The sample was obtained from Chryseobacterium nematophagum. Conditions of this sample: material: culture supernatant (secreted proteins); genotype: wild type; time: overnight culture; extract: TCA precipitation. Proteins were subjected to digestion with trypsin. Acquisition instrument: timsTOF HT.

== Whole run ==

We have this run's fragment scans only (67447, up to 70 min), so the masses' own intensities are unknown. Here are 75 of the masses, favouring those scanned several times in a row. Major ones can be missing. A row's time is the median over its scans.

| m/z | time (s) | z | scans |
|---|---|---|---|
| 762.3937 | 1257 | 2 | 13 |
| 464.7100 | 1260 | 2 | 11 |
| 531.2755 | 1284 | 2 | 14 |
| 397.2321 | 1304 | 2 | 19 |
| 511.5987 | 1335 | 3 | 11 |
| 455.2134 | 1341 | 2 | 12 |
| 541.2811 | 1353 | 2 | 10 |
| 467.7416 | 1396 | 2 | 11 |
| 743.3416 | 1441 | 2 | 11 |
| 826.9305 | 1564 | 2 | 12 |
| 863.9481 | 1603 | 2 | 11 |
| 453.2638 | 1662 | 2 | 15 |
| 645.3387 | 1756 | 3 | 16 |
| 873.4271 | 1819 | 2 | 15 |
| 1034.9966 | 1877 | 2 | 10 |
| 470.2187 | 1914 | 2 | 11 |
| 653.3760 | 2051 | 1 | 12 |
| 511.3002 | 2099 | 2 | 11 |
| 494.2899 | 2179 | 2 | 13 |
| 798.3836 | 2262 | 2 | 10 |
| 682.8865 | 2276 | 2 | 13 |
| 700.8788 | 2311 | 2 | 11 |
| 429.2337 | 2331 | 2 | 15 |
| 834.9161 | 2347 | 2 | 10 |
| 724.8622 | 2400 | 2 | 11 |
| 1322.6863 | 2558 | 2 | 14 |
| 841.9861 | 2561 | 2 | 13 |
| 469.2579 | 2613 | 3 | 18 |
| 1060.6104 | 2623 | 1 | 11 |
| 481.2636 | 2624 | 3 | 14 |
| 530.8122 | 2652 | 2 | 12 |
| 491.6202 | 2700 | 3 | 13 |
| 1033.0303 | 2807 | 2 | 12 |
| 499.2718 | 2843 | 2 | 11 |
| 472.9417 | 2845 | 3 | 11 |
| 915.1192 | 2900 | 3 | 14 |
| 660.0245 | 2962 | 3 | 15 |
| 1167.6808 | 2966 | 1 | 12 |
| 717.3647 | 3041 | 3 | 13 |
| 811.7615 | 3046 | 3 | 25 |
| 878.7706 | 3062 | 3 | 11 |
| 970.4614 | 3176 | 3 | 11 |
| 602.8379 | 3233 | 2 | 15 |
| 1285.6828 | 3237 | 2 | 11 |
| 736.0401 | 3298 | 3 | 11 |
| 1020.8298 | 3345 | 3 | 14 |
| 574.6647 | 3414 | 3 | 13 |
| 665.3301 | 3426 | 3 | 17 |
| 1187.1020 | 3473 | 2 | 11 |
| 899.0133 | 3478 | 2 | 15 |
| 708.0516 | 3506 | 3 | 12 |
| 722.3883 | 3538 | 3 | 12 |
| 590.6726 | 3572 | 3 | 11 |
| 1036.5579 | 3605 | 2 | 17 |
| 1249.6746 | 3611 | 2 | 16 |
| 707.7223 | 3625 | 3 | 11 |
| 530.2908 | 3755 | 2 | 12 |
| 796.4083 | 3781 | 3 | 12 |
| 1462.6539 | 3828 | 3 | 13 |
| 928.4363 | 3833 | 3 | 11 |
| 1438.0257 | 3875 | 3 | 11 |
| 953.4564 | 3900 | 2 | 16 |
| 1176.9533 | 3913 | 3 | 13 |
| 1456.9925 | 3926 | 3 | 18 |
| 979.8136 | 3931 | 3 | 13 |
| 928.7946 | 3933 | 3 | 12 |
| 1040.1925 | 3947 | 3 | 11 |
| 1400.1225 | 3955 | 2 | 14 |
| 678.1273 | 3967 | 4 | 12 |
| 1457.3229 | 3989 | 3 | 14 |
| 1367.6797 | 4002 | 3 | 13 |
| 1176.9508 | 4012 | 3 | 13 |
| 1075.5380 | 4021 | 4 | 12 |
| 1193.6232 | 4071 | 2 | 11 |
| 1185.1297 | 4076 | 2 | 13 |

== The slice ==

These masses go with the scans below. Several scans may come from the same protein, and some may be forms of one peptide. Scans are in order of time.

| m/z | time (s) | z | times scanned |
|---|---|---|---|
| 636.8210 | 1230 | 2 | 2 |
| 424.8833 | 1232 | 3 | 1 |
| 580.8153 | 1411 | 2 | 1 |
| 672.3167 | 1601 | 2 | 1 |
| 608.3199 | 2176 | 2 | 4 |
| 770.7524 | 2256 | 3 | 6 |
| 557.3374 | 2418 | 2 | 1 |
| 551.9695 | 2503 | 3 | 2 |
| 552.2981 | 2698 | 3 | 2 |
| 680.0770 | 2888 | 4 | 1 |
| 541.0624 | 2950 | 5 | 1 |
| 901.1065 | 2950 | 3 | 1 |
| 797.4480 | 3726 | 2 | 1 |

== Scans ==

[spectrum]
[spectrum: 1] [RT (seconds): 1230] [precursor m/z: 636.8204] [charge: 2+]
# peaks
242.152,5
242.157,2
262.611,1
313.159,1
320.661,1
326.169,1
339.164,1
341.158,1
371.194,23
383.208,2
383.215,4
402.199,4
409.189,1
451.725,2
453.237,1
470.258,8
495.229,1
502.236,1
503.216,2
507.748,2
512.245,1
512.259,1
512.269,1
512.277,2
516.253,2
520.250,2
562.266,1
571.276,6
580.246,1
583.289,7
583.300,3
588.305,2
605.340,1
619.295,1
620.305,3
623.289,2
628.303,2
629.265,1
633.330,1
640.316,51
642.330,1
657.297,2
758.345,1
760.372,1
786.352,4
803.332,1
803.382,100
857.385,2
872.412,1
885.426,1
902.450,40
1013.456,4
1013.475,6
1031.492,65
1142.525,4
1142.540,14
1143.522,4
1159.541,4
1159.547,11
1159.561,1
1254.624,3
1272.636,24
Explained peaks: y3 +HAR at 383.215, y4 +E at 512.259, y5 +A at 583.300, y6 +G at 640.316, y6++ at 320.661, y7 +Y at 803.382, y7++ at 402.199, y8 +V at 902.450, y8++ at 451.725, y9 +E at 1031.492, y9++ at 516.253, y10 +Q at 1159.547, b2 +IQ at 242.152, b3 +E at 371.194, b4 +V at 470.258, b5 +Y at 633.330, y4-NH3 at 495.229, y6-NH3 at 623.289, y7-NH3 at 786.352, y8-NH3 at 885.426, y9-H2O at 1013.475, y10-NH3 at 1142.525, y10-H2O++ at 571.276, b4-NH3 at 453.237, b8-H2O at 872.412, precursor-NH3++ at 628.303, precursor at 1272.636, y10-NH3 isotope at 1143.522
Leading candidate: IQEVYGAEHAR, probability 0.99

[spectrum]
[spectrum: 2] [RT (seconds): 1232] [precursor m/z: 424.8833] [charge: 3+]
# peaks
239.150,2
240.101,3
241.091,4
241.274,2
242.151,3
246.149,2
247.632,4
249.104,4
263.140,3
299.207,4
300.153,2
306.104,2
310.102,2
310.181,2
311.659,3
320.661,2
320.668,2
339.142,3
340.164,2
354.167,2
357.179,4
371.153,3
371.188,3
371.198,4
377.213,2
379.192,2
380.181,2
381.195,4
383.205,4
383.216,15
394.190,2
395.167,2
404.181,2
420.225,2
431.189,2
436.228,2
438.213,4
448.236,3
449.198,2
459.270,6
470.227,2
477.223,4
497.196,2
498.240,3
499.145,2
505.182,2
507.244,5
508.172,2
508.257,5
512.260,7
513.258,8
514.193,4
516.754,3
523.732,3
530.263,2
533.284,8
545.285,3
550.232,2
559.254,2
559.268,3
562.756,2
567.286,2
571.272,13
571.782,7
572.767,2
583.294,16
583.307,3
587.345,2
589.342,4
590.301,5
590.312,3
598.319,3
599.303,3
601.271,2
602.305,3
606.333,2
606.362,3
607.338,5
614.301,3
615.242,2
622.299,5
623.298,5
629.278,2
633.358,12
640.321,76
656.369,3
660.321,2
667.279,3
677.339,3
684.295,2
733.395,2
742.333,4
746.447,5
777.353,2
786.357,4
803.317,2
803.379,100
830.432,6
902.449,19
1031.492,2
Same neutral mass as scan 1, at another charge and at about the same time. The peaks in common include that scan's y3, y4, y5, y6, y6++, y7, y8 and y9.
Explained peaks: y3 +HAR at 383.216, y4 +E at 512.260, y5 +A at 583.294, y6 +G at 640.321, y6++ at 320.661, y7 +Y at 803.379, y8 +V at 902.449, y9 +E at 1031.492, b2 +IQ at 242.151, b3 +E at 371.188, y6-H2O at 622.299, y6-NH3 at 623.298, y6-H2O++ at 311.659, y7-NH3 at 786.357, y9-H2O++ at 507.244, y10-H2O++ at 571.272, b3-NH3 at 354.167, internal VY at 263.140, internal QEV at 357.179, internal GAEH at 395.167
Leading candidate: IQEVYGAEHAR, probability 0.99

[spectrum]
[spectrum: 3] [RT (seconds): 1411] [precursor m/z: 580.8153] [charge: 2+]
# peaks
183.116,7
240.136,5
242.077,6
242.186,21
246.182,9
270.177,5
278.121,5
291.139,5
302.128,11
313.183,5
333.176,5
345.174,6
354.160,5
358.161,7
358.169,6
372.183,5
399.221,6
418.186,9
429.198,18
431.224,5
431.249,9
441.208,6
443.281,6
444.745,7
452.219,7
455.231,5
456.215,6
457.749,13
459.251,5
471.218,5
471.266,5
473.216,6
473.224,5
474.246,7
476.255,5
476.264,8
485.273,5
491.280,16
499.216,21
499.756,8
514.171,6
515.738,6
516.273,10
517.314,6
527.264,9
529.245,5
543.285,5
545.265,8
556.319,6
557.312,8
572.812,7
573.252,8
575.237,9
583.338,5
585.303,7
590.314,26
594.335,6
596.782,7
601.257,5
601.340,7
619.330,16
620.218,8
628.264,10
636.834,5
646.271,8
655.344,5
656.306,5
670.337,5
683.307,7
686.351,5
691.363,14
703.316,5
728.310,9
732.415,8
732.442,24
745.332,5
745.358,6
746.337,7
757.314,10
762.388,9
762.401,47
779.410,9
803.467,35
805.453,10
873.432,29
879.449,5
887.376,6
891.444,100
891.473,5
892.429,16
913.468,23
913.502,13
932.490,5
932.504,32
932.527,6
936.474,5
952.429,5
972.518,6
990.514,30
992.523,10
Explained peaks: y4 at 491.280, y5 +Q at 619.330, y6 +L at 732.415, y7 +A at 803.467, y8 +E at 932.504, b3 +DIE at 358.161, b4 +A at 429.198, b6 +LQ at 670.337, b8 +KD at 913.468, y3-H2O at 345.174, y4-NH3 at 474.246, y5-H2O at 601.340, y8-H2O++ at 457.749
Leading candidate: DIEALQKDTK, probability 0.99

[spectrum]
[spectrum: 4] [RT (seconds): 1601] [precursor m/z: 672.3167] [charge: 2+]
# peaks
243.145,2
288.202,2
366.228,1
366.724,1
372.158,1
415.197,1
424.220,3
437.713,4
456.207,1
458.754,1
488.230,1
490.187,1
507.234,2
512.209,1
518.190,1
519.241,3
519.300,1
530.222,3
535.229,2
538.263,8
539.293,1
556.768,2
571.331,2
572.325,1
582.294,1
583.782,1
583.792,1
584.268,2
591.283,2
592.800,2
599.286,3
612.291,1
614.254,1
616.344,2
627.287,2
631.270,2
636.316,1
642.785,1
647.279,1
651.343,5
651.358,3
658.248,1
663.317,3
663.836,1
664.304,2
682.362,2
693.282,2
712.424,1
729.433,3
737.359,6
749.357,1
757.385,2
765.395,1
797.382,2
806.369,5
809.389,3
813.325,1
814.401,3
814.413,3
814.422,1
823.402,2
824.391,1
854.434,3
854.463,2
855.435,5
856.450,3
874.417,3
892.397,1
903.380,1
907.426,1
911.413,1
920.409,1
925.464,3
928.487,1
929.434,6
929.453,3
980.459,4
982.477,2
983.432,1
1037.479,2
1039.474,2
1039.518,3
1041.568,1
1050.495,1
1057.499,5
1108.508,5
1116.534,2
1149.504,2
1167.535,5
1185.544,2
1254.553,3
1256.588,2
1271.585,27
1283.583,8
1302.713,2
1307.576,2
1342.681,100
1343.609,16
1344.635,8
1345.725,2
Explained peaks: y4 at 424.220, y5 +N at 538.263, y6 +I at 651.343, y7 +Y at 814.413, y8 +D at 929.434, y9 +Q at 1057.499, y10 +Q at 1185.544, b4 at 415.197, b5 +D at 530.222, b6 +Y at 693.282, b7 +I at 806.369, b8 +N at 920.409, y7-NH3 at 797.382, y8-H2O at 911.413, y9-H2O at 1039.474, y10-H2O at 1167.535, y10-H2O++ at 584.268, y11-H2O at 1254.553, b5-H2O at 512.209, b8-NH3 at 903.380, precursor-H2O++ at 663.317
Leading candidate: ASQQDYINKYGG, probability 0.99

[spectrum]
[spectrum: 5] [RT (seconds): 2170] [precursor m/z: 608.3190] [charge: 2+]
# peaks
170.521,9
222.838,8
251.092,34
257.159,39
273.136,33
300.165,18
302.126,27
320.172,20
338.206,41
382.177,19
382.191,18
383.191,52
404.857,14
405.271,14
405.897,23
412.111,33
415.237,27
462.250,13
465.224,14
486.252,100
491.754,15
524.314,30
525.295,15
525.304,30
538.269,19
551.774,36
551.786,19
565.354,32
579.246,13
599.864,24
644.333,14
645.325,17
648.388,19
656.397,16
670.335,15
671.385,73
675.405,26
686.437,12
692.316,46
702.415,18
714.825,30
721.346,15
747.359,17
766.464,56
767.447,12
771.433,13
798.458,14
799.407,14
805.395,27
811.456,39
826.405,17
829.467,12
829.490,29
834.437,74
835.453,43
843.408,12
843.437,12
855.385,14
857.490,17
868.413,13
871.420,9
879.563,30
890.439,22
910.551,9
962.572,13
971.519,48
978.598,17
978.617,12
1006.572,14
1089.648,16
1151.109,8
Explained peaks: y4 at 524.314, y5 +F at 671.385, y6 +Y at 834.437, y7++ +H at 486.252, y8++ +M at 551.774, b3 +LMH at 382.191, b5 +YF at 692.316, b6 +L at 805.395
Leading candidate: LMHYFLTYK, probability 0.99

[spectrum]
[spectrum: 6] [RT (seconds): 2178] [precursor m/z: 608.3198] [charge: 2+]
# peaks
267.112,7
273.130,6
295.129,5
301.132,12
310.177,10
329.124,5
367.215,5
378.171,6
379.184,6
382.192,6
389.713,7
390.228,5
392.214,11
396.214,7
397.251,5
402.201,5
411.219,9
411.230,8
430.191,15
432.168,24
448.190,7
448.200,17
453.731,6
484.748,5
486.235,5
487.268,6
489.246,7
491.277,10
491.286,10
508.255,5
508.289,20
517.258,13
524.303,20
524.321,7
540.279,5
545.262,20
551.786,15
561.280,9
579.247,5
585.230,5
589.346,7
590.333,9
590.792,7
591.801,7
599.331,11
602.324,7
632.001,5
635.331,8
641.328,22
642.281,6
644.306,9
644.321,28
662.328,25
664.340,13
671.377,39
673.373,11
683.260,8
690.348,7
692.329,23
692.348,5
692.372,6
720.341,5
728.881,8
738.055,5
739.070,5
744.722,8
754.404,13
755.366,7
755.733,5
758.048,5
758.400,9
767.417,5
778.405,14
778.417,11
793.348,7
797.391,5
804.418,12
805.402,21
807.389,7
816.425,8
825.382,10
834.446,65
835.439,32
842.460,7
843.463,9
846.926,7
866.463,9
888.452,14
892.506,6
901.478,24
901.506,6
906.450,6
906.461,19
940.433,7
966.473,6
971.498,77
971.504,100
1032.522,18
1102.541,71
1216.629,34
Same precursor as scan 5 and at about the same time. Recurring here: scan 5's b3, b5, b6, y4, y5 and y6.
Explained peaks: y2 +YK at 310.177, y3 +T at 411.219, y4 +L at 524.303, y5 +F at 671.377, y6 +Y at 834.446, y7 +H at 971.498, y8 +M at 1102.541, b3 +LMH at 382.192, b4 +Y at 545.262, b4++ at 273.130, b5 +F at 692.329, b6 +L at 805.402, b7 +T at 906.450, b7++ at 453.731, y6-H2O at 816.425, b7-H2O at 888.452, a4 at 517.258, internal MHY at 432.168, internal HYF at 448.200, internal HYFL at 561.280
Leading candidate: LMHYFLTYK, probability 0.99

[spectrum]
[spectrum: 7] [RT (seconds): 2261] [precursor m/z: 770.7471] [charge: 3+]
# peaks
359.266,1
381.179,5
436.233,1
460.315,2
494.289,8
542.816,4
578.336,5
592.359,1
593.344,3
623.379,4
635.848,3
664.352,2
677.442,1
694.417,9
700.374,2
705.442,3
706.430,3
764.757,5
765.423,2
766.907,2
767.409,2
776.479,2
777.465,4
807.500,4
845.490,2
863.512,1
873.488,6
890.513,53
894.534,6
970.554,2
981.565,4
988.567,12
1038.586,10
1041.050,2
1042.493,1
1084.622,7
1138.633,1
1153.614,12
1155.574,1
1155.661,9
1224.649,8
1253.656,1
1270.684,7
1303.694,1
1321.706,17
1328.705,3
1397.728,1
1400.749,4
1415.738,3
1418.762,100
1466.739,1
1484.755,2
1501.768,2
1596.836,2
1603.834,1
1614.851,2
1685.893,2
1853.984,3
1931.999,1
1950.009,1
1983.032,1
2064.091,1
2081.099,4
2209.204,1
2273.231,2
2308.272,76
Explained peaks: no ion series assigned
Leading candidate: no reliable match
Several fragments fit a peptide of similar m/z: VKVQHIANPPADGSSIAYTLVK [z=3] - y3 at 359.266, y4 at 460.315, b5 at 592.359, y5 at 623.379, y6 at 694.417, b6 at 705.442, b7 at 776.479, y7 at 807.500, y8 at 894.534, y9 at 981.565, y10 at 1038.586, b10 at 1084.622, y11 at 1153.614, b11 at 1155.661, y12 at 1224.649, b12 at 1270.684, y13 at 1321.706, y14 at 1418.762, b15 at 1501.768, y16 at 1603.834, b16 at 1614.851, b17 at 1685.893, y18 at 1853.984, b19 at 1950.009, y20 at 2081.099, y21 at 2209.204

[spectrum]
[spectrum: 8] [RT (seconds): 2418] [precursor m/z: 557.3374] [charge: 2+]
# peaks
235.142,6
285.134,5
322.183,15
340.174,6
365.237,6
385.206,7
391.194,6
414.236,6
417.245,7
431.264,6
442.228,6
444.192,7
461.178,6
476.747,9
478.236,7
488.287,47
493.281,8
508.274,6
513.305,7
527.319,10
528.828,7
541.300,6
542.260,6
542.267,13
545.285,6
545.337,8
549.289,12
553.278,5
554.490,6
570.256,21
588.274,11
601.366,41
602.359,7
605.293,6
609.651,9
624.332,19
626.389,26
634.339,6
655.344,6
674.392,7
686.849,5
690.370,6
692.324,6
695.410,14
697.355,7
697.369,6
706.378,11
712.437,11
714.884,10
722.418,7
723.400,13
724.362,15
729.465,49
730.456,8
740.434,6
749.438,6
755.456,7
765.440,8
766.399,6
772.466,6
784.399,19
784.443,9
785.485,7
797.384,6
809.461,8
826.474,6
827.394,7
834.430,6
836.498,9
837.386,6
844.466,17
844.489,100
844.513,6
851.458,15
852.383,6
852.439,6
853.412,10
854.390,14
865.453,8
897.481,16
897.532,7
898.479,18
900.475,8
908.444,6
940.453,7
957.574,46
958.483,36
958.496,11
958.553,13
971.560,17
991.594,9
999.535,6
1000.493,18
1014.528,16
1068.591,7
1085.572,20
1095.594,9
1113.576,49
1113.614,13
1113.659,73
Explained peaks: y3 +EIR at 417.245, y4 +A at 488.287, y5 +I at 601.366, y6 +K at 729.465, y6++ at 365.237, y7 +D at 844.489, y8 +L at 957.574, y9++ +V at 528.828, b4 at 385.206, b5 +K at 513.305, b6 +I at 626.389, b8 +AE at 826.474, y6-NH3 at 712.437, y7-NH3++ at 414.236, precursor at 1113.659
Leading candidate: GVLDKIAEIR, probability 0.99

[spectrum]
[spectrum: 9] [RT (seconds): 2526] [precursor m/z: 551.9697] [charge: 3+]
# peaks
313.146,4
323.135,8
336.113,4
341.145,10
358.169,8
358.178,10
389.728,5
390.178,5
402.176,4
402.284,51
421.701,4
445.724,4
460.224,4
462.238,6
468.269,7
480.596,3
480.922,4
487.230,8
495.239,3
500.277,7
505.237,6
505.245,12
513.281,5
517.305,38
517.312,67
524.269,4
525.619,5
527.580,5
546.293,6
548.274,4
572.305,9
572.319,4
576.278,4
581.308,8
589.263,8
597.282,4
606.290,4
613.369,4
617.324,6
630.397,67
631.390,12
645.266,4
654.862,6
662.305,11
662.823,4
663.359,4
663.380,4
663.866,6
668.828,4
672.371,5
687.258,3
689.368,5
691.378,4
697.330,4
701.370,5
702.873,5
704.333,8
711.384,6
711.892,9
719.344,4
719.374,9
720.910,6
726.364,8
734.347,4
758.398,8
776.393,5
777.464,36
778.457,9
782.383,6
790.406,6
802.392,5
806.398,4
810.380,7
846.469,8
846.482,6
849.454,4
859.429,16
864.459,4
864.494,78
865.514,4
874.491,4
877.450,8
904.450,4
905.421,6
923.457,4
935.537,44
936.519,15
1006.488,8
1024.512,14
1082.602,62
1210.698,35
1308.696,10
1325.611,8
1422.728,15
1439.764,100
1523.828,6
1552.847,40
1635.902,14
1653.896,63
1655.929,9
Explained peaks: y3 +KVR at 402.284, y4 +D at 517.312, y5 +I at 630.397, y6 +F at 777.464, y7 +S at 864.494, y8 +A at 935.537, y8++ at 468.269, y9 +F at 1082.602, y10 +K at 1210.698, y11++ +N[Deamidated] at 663.359, y12 +N at 1439.764, y12+++ at 480.596, y13 +L at 1552.847, b5 at 572.305, b6 +F at 719.374, b7 +A at 790.406, b8 +S at 877.450, b9 +F at 1024.512, y4-NH3 at 500.277, y5-NH3 at 613.369, y7-H2O at 846.482, y11-NH3 at 1308.696, y11-NH3++ at 654.862, y12-NH3 at 1422.728, y12-H2O++ at 711.384, b6-H2O at 701.370, b8-H2O at 859.429, b9-H2O at 1006.488, a6 at 691.378, a8 at 849.454, precursor-NH3+++ at 546.293, precursor at 1653.896, internal N[Deamidated]KFA at 462.238, internal NN[Deamidated]KF at 505.245, y11++ isotope at 663.866
Leading candidate: TLNN[Deamidated]KFASFIDKVR, probability 0.85; or TLN[Deamidated]NKFASFIDKVR, probability 0.15

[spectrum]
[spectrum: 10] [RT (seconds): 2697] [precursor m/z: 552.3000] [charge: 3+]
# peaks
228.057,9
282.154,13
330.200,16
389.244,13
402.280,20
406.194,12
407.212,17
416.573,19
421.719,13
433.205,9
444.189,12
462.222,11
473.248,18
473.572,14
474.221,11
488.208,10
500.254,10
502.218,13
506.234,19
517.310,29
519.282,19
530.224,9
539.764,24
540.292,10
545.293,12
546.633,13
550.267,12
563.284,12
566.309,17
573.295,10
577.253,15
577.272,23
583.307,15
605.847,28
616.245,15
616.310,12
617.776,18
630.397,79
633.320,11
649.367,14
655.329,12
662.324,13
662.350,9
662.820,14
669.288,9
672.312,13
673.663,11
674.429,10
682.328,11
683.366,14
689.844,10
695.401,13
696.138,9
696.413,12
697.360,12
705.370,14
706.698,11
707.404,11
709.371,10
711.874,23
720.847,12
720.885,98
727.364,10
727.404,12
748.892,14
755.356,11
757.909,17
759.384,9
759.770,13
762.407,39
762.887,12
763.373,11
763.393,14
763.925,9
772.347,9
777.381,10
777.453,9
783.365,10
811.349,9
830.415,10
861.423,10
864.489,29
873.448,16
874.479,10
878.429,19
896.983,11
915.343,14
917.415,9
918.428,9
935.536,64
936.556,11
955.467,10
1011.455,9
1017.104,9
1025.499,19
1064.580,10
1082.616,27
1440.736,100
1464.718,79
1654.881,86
Relative to scan 9, this peptide measures about 0.99 Da heavier. Shared peaks include that scan's y3, y4, y5, y6, y7, y8 and y9. Shifted by that mass: that scan's b5 to 573.295, b8 to 878.429, b9 to 1025.499, y12 to 1440.736.
Explained peaks: y3 +KVR at 402.280, y4 +D at 517.310, y5 +I at 630.397, y6 +F at 777.453, y7 +S at 864.489, y8 +A at 935.536, y9 +F at 1082.616, y10++ +K at 605.847, y12 +N[Deamidated]N[Deamidated] at 1440.736, y12++ at 720.885, b5 at 573.295, b8 +FAS at 878.429, b9 +F at 1025.499, y9-H2O at 1064.580, y12-H2O++ at 711.874, a5 at 545.293, precursor-NH3+++ at 546.633, precursor at 1654.881
Leading candidate: TLN[Deamidated]N[Deamidated]KFASFIDKVR, probability 0.99

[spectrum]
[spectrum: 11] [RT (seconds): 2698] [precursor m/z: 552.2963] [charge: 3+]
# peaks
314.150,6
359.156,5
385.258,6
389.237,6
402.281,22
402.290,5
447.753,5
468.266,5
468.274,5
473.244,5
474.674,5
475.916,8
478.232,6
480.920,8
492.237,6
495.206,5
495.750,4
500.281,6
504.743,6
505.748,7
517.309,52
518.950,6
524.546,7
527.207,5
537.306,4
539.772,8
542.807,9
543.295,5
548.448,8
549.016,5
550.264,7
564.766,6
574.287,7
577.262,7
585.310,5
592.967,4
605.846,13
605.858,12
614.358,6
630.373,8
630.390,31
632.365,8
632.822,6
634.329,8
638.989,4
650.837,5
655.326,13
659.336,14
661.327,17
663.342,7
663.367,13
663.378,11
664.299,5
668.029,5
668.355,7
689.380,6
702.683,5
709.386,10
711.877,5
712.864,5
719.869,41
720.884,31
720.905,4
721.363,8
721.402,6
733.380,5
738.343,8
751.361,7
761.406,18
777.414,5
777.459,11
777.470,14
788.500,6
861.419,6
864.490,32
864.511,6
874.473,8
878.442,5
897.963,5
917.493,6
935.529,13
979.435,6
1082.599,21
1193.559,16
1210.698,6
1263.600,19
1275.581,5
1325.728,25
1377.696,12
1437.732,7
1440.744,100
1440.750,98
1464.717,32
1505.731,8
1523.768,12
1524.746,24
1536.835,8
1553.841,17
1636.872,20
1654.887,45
The same precursor as scan 10 and at about the same time. Recurring here: that scan's y5, y6, y7, y8, y9, y10++, y12 and y12++.
Explained peaks: y3 +KVR at 402.281, y4 +D at 517.309, y5 +I at 630.390, y6 +F at 777.459, y6++ at 389.237, y7 +S at 864.490, y8 +A at 935.529, y8++ at 468.266, y9 +F at 1082.599, y10 +K at 1210.698, y10++ at 605.846, y11 +N[Deamidated] at 1325.728, y11++ at 663.367, y12 +N[Deamidated] at 1440.750, y12++ at 720.884, y12+++ at 480.920, y13 +L at 1553.841, y13++ at 777.414, b8 at 878.442, y3-NH3 at 385.258, y4-NH3 at 500.281, y12-H2O++ at 711.877, y13-NH3 at 1536.835, b9-NH3++ at 504.743, precursor at 1654.887, internal N[Deamidated]N[Deamidated]K at 359.156
Leading candidate: TLN[Deamidated]N[Deamidated]KFASFIDKVR, probability 0.99

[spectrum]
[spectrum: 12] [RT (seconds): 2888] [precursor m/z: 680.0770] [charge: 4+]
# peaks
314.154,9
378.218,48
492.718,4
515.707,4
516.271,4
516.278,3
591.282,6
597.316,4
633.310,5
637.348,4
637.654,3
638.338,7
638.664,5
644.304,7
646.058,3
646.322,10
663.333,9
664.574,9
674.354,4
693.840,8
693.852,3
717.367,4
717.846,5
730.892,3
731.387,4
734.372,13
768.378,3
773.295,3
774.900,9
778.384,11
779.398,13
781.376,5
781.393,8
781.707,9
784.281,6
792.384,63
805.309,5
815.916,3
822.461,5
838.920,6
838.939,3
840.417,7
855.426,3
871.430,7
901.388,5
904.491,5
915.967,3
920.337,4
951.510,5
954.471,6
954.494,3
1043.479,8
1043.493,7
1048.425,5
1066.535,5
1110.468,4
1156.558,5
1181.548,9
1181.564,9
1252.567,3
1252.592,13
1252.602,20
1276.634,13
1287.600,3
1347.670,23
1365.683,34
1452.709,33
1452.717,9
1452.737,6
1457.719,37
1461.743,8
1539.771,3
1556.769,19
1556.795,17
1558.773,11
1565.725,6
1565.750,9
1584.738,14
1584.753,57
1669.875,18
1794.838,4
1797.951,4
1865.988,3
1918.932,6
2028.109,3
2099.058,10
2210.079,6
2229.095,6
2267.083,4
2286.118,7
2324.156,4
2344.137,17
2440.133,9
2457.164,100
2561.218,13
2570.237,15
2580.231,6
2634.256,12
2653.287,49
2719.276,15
Explained peaks: y4 at 516.271, y5 +F at 663.333, y6 +A at 734.372, y7 +H at 871.430, y9 +GD at 1043.479, y10 +I at 1156.558, y11 +M at 1287.600, y11++ at 644.304, y12++ +V at 693.840, y13 +A at 1457.719, y14 +V at 1556.769, y15 +I at 1669.875, y16 +K at 1797.951, y17+++ +D at 638.338, y19 +AD at 2099.058, y23 at 2457.164, y24 +I at 2570.237, b8 at 805.309, b9 +D at 920.337, b10 +K at 1048.425, b15++ at 781.376, y5-NH3 at 646.322, y14-NH3 at 1539.771, y20-H2O at 2210.079, y21-H2O at 2267.083, y22-H2O at 2324.156, y23-NH3 at 2440.133, y24-H2O++ at 1276.634, b10-H2O++ at 515.707
Leading candidate: M[Oxidation]IDGGEADDKIVAVMIGDHAFGHFR, probability 0.99

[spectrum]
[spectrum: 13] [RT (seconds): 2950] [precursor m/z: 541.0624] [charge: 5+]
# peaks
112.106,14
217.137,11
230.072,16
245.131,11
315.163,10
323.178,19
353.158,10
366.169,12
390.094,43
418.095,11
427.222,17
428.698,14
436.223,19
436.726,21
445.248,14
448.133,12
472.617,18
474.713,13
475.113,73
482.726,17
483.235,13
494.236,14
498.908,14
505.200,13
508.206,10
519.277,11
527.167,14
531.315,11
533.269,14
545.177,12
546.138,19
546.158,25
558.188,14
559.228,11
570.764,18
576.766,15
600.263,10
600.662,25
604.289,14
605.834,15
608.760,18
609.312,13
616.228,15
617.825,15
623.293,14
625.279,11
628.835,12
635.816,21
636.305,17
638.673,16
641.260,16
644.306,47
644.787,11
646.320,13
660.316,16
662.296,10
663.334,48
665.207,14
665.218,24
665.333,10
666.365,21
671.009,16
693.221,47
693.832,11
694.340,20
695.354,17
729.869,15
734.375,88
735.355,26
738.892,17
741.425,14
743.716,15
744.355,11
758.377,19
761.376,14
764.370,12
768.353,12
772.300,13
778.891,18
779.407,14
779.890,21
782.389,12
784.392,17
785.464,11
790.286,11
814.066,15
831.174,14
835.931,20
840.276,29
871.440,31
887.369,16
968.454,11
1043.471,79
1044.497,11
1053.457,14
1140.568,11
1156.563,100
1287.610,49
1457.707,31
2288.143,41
Compared with scan 12, this peptide measures about 16.00 Da lighter. The peaks in common include that scan's y6, y7, y9, y10, y11, y11++, y12++ and y13.
Explained peaks: y5 at 663.334, y6 +A at 734.375, y7 +H at 871.440, y7++ at 436.223, y9 +GD at 1043.471, y10 +I at 1156.563, y11 +M at 1287.610, y11++ at 644.306, y12++ +V at 693.832, y13 +A at 1457.707, y14++ +V at 778.891, b2 +MI at 245.131, y5-NH3 at 646.320, y8-H2O at 968.454, b10-NH3++ at 508.206, b15-H2O++ at 764.370, a2 at 217.137
Leading candidate: MIDGGEADDKIVAVMIGDHAFGHFR, probability 0.90

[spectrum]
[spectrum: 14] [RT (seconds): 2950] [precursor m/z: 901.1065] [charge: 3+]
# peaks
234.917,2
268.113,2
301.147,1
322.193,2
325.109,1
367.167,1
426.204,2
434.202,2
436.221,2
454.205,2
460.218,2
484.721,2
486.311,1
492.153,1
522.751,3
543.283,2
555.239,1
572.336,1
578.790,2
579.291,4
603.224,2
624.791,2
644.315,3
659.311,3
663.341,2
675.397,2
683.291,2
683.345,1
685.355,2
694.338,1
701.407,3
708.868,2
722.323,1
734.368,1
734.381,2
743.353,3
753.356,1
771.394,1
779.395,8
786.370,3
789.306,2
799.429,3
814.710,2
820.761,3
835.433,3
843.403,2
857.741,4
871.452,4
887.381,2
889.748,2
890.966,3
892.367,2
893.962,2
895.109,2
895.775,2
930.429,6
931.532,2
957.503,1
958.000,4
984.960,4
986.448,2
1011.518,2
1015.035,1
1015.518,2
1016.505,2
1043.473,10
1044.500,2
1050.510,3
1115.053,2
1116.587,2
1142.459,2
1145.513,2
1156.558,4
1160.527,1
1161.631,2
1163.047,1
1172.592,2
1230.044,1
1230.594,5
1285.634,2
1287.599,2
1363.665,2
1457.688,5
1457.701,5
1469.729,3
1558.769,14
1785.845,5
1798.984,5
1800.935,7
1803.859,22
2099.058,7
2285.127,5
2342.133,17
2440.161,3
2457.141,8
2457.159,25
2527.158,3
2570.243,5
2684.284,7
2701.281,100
The same neutral mass as scan 13, in a different charge state and at about the same time. The peaks in common include scan 13's y5, y6, y7++, y9, y10, y11, y11++ and y13.
Explained peaks: y2 +FR at 322.193, y5 +FGH at 663.341, y6 +A at 734.368, y7++ +H at 436.221, y8 +D at 986.448, y9 +G at 1043.473, y10 +I at 1156.558, y10++ at 578.790, y11 +M at 1287.599, y11++ at 644.315, y13 +AV at 1457.701, y15++ +IV at 835.433, y19 at 2099.058, y21 +GE at 2285.127, y22 +G at 2342.133, y23 +D at 2457.159, y24 +I at 2570.243, y24++ at 1285.634, b8 at 789.306, b11 +DKI at 1145.513, b24 at 2527.158, y8-H2O++ at 484.721, y16-NH3++ at 890.966, y22-NH3++ at 1163.047, y23-NH3 at 2440.161, precursor-H2O+++ at 895.109, precursor at 2701.281
Leading candidate: MIDGGEADDKIVAVMIGDHAFGHFR, probability 0.99

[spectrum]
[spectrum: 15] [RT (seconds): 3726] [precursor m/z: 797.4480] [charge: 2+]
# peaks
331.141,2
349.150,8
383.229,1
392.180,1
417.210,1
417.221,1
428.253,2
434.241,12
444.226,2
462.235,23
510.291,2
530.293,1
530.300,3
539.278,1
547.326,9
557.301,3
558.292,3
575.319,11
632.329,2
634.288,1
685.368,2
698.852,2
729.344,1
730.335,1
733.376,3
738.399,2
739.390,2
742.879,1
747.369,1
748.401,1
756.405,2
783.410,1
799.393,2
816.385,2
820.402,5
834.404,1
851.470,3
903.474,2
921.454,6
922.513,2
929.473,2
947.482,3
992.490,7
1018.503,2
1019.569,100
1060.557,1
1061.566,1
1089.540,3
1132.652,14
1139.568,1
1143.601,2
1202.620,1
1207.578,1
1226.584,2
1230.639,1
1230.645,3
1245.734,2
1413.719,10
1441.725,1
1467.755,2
Explained peaks: y6 at 738.399, y7 +L at 851.470, y8 +A at 922.513, y9++ +P at 510.291, y10 +I at 1132.652, y11 +I at 1245.734, b3 +FSN at 349.150, b4 +I at 462.235, b5 +I at 575.319, b9 at 1019.569, b3-H2O at 331.141, b4-H2O at 444.226, b5-H2O at 557.301, b5-NH3 at 558.292, a4 at 434.241, a5 at 547.326, internal SNII at 428.253
Leading candidate: FSNIIPALYGFVPR, probability 0.99
Further peaks fit a co-eluting peptide: IYDANGLSLLTSFATSTDVAEAK [z=3] - b3 at 392.180, y6 at 632.329, y7 at 733.376, b7 at 747.369, y8 at 820.402, b8 at 834.404, y9 at 921.454, b9 at 947.482, y10 at 992.490, y12 at 1226.584

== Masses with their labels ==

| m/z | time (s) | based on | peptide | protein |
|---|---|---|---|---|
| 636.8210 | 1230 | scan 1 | IQEVYGAEHAR | inorganic diphosphatase (A0A3M7LB11) |
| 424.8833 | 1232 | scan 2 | IQEVYGAEHAR | inorganic diphosphatase (A0A3M7LB11) |
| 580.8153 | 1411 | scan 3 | DIEALQKDTK | guaB |
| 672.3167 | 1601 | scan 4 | ASQQDYINKYGG | inorganic diphosphatase (A0A3M7LB11) |
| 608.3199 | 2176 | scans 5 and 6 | LMHYFLTYK | inorganic diphosphatase (A0A3M7LB11) |
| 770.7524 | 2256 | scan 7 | not assigned | - |
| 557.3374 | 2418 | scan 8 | GVLDKIAEIR | guaB |
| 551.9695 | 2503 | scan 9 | TLNN[Deamidated]KFASFIDKVR (site uncertain) | KRT2 of Homo sapiens (or a close relative), a contaminant |
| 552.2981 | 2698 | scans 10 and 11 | TLN[Deamidated]N[Deamidated]KFASFIDKVR | KRT2 of Homo sapiens (or a close relative), a contaminant |
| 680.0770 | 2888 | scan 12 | M[Oxidation]IDGGEADDKIVAVMIGDHAFGHFR | inorganic diphosphatase (A0A3M7LB11) |
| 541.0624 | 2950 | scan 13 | MIDGGEADDKIVAVMIGDHAFGHFR | inorganic diphosphatase (A0A3M7LB11) |
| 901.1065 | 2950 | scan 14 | MIDGGEADDKIVAVMIGDHAFGHFR | inorganic diphosphatase (A0A3M7LB11) |
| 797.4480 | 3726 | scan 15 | FSNIIPALYGFVPR | inorganic diphosphatase (A0A3M7LB11) |

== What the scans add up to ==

- Scans 1, 2, 4, 5, 6, 12, 13, 14 and 15: 5 peptides of inorganic diphosphatase (D1632_10190, A0A3M7LB11). These scans cover residues 54-67, 121-145, 158-166, 177-187 and 192-203 of its 203 residues.
- Scans 3 and 8: 2 peptides of Inosine-5'-monophosphate dehydrogenase (guaB, A0A3M7TJC8). These scans cover residues 258-267 and 449-458 of its 486 residues.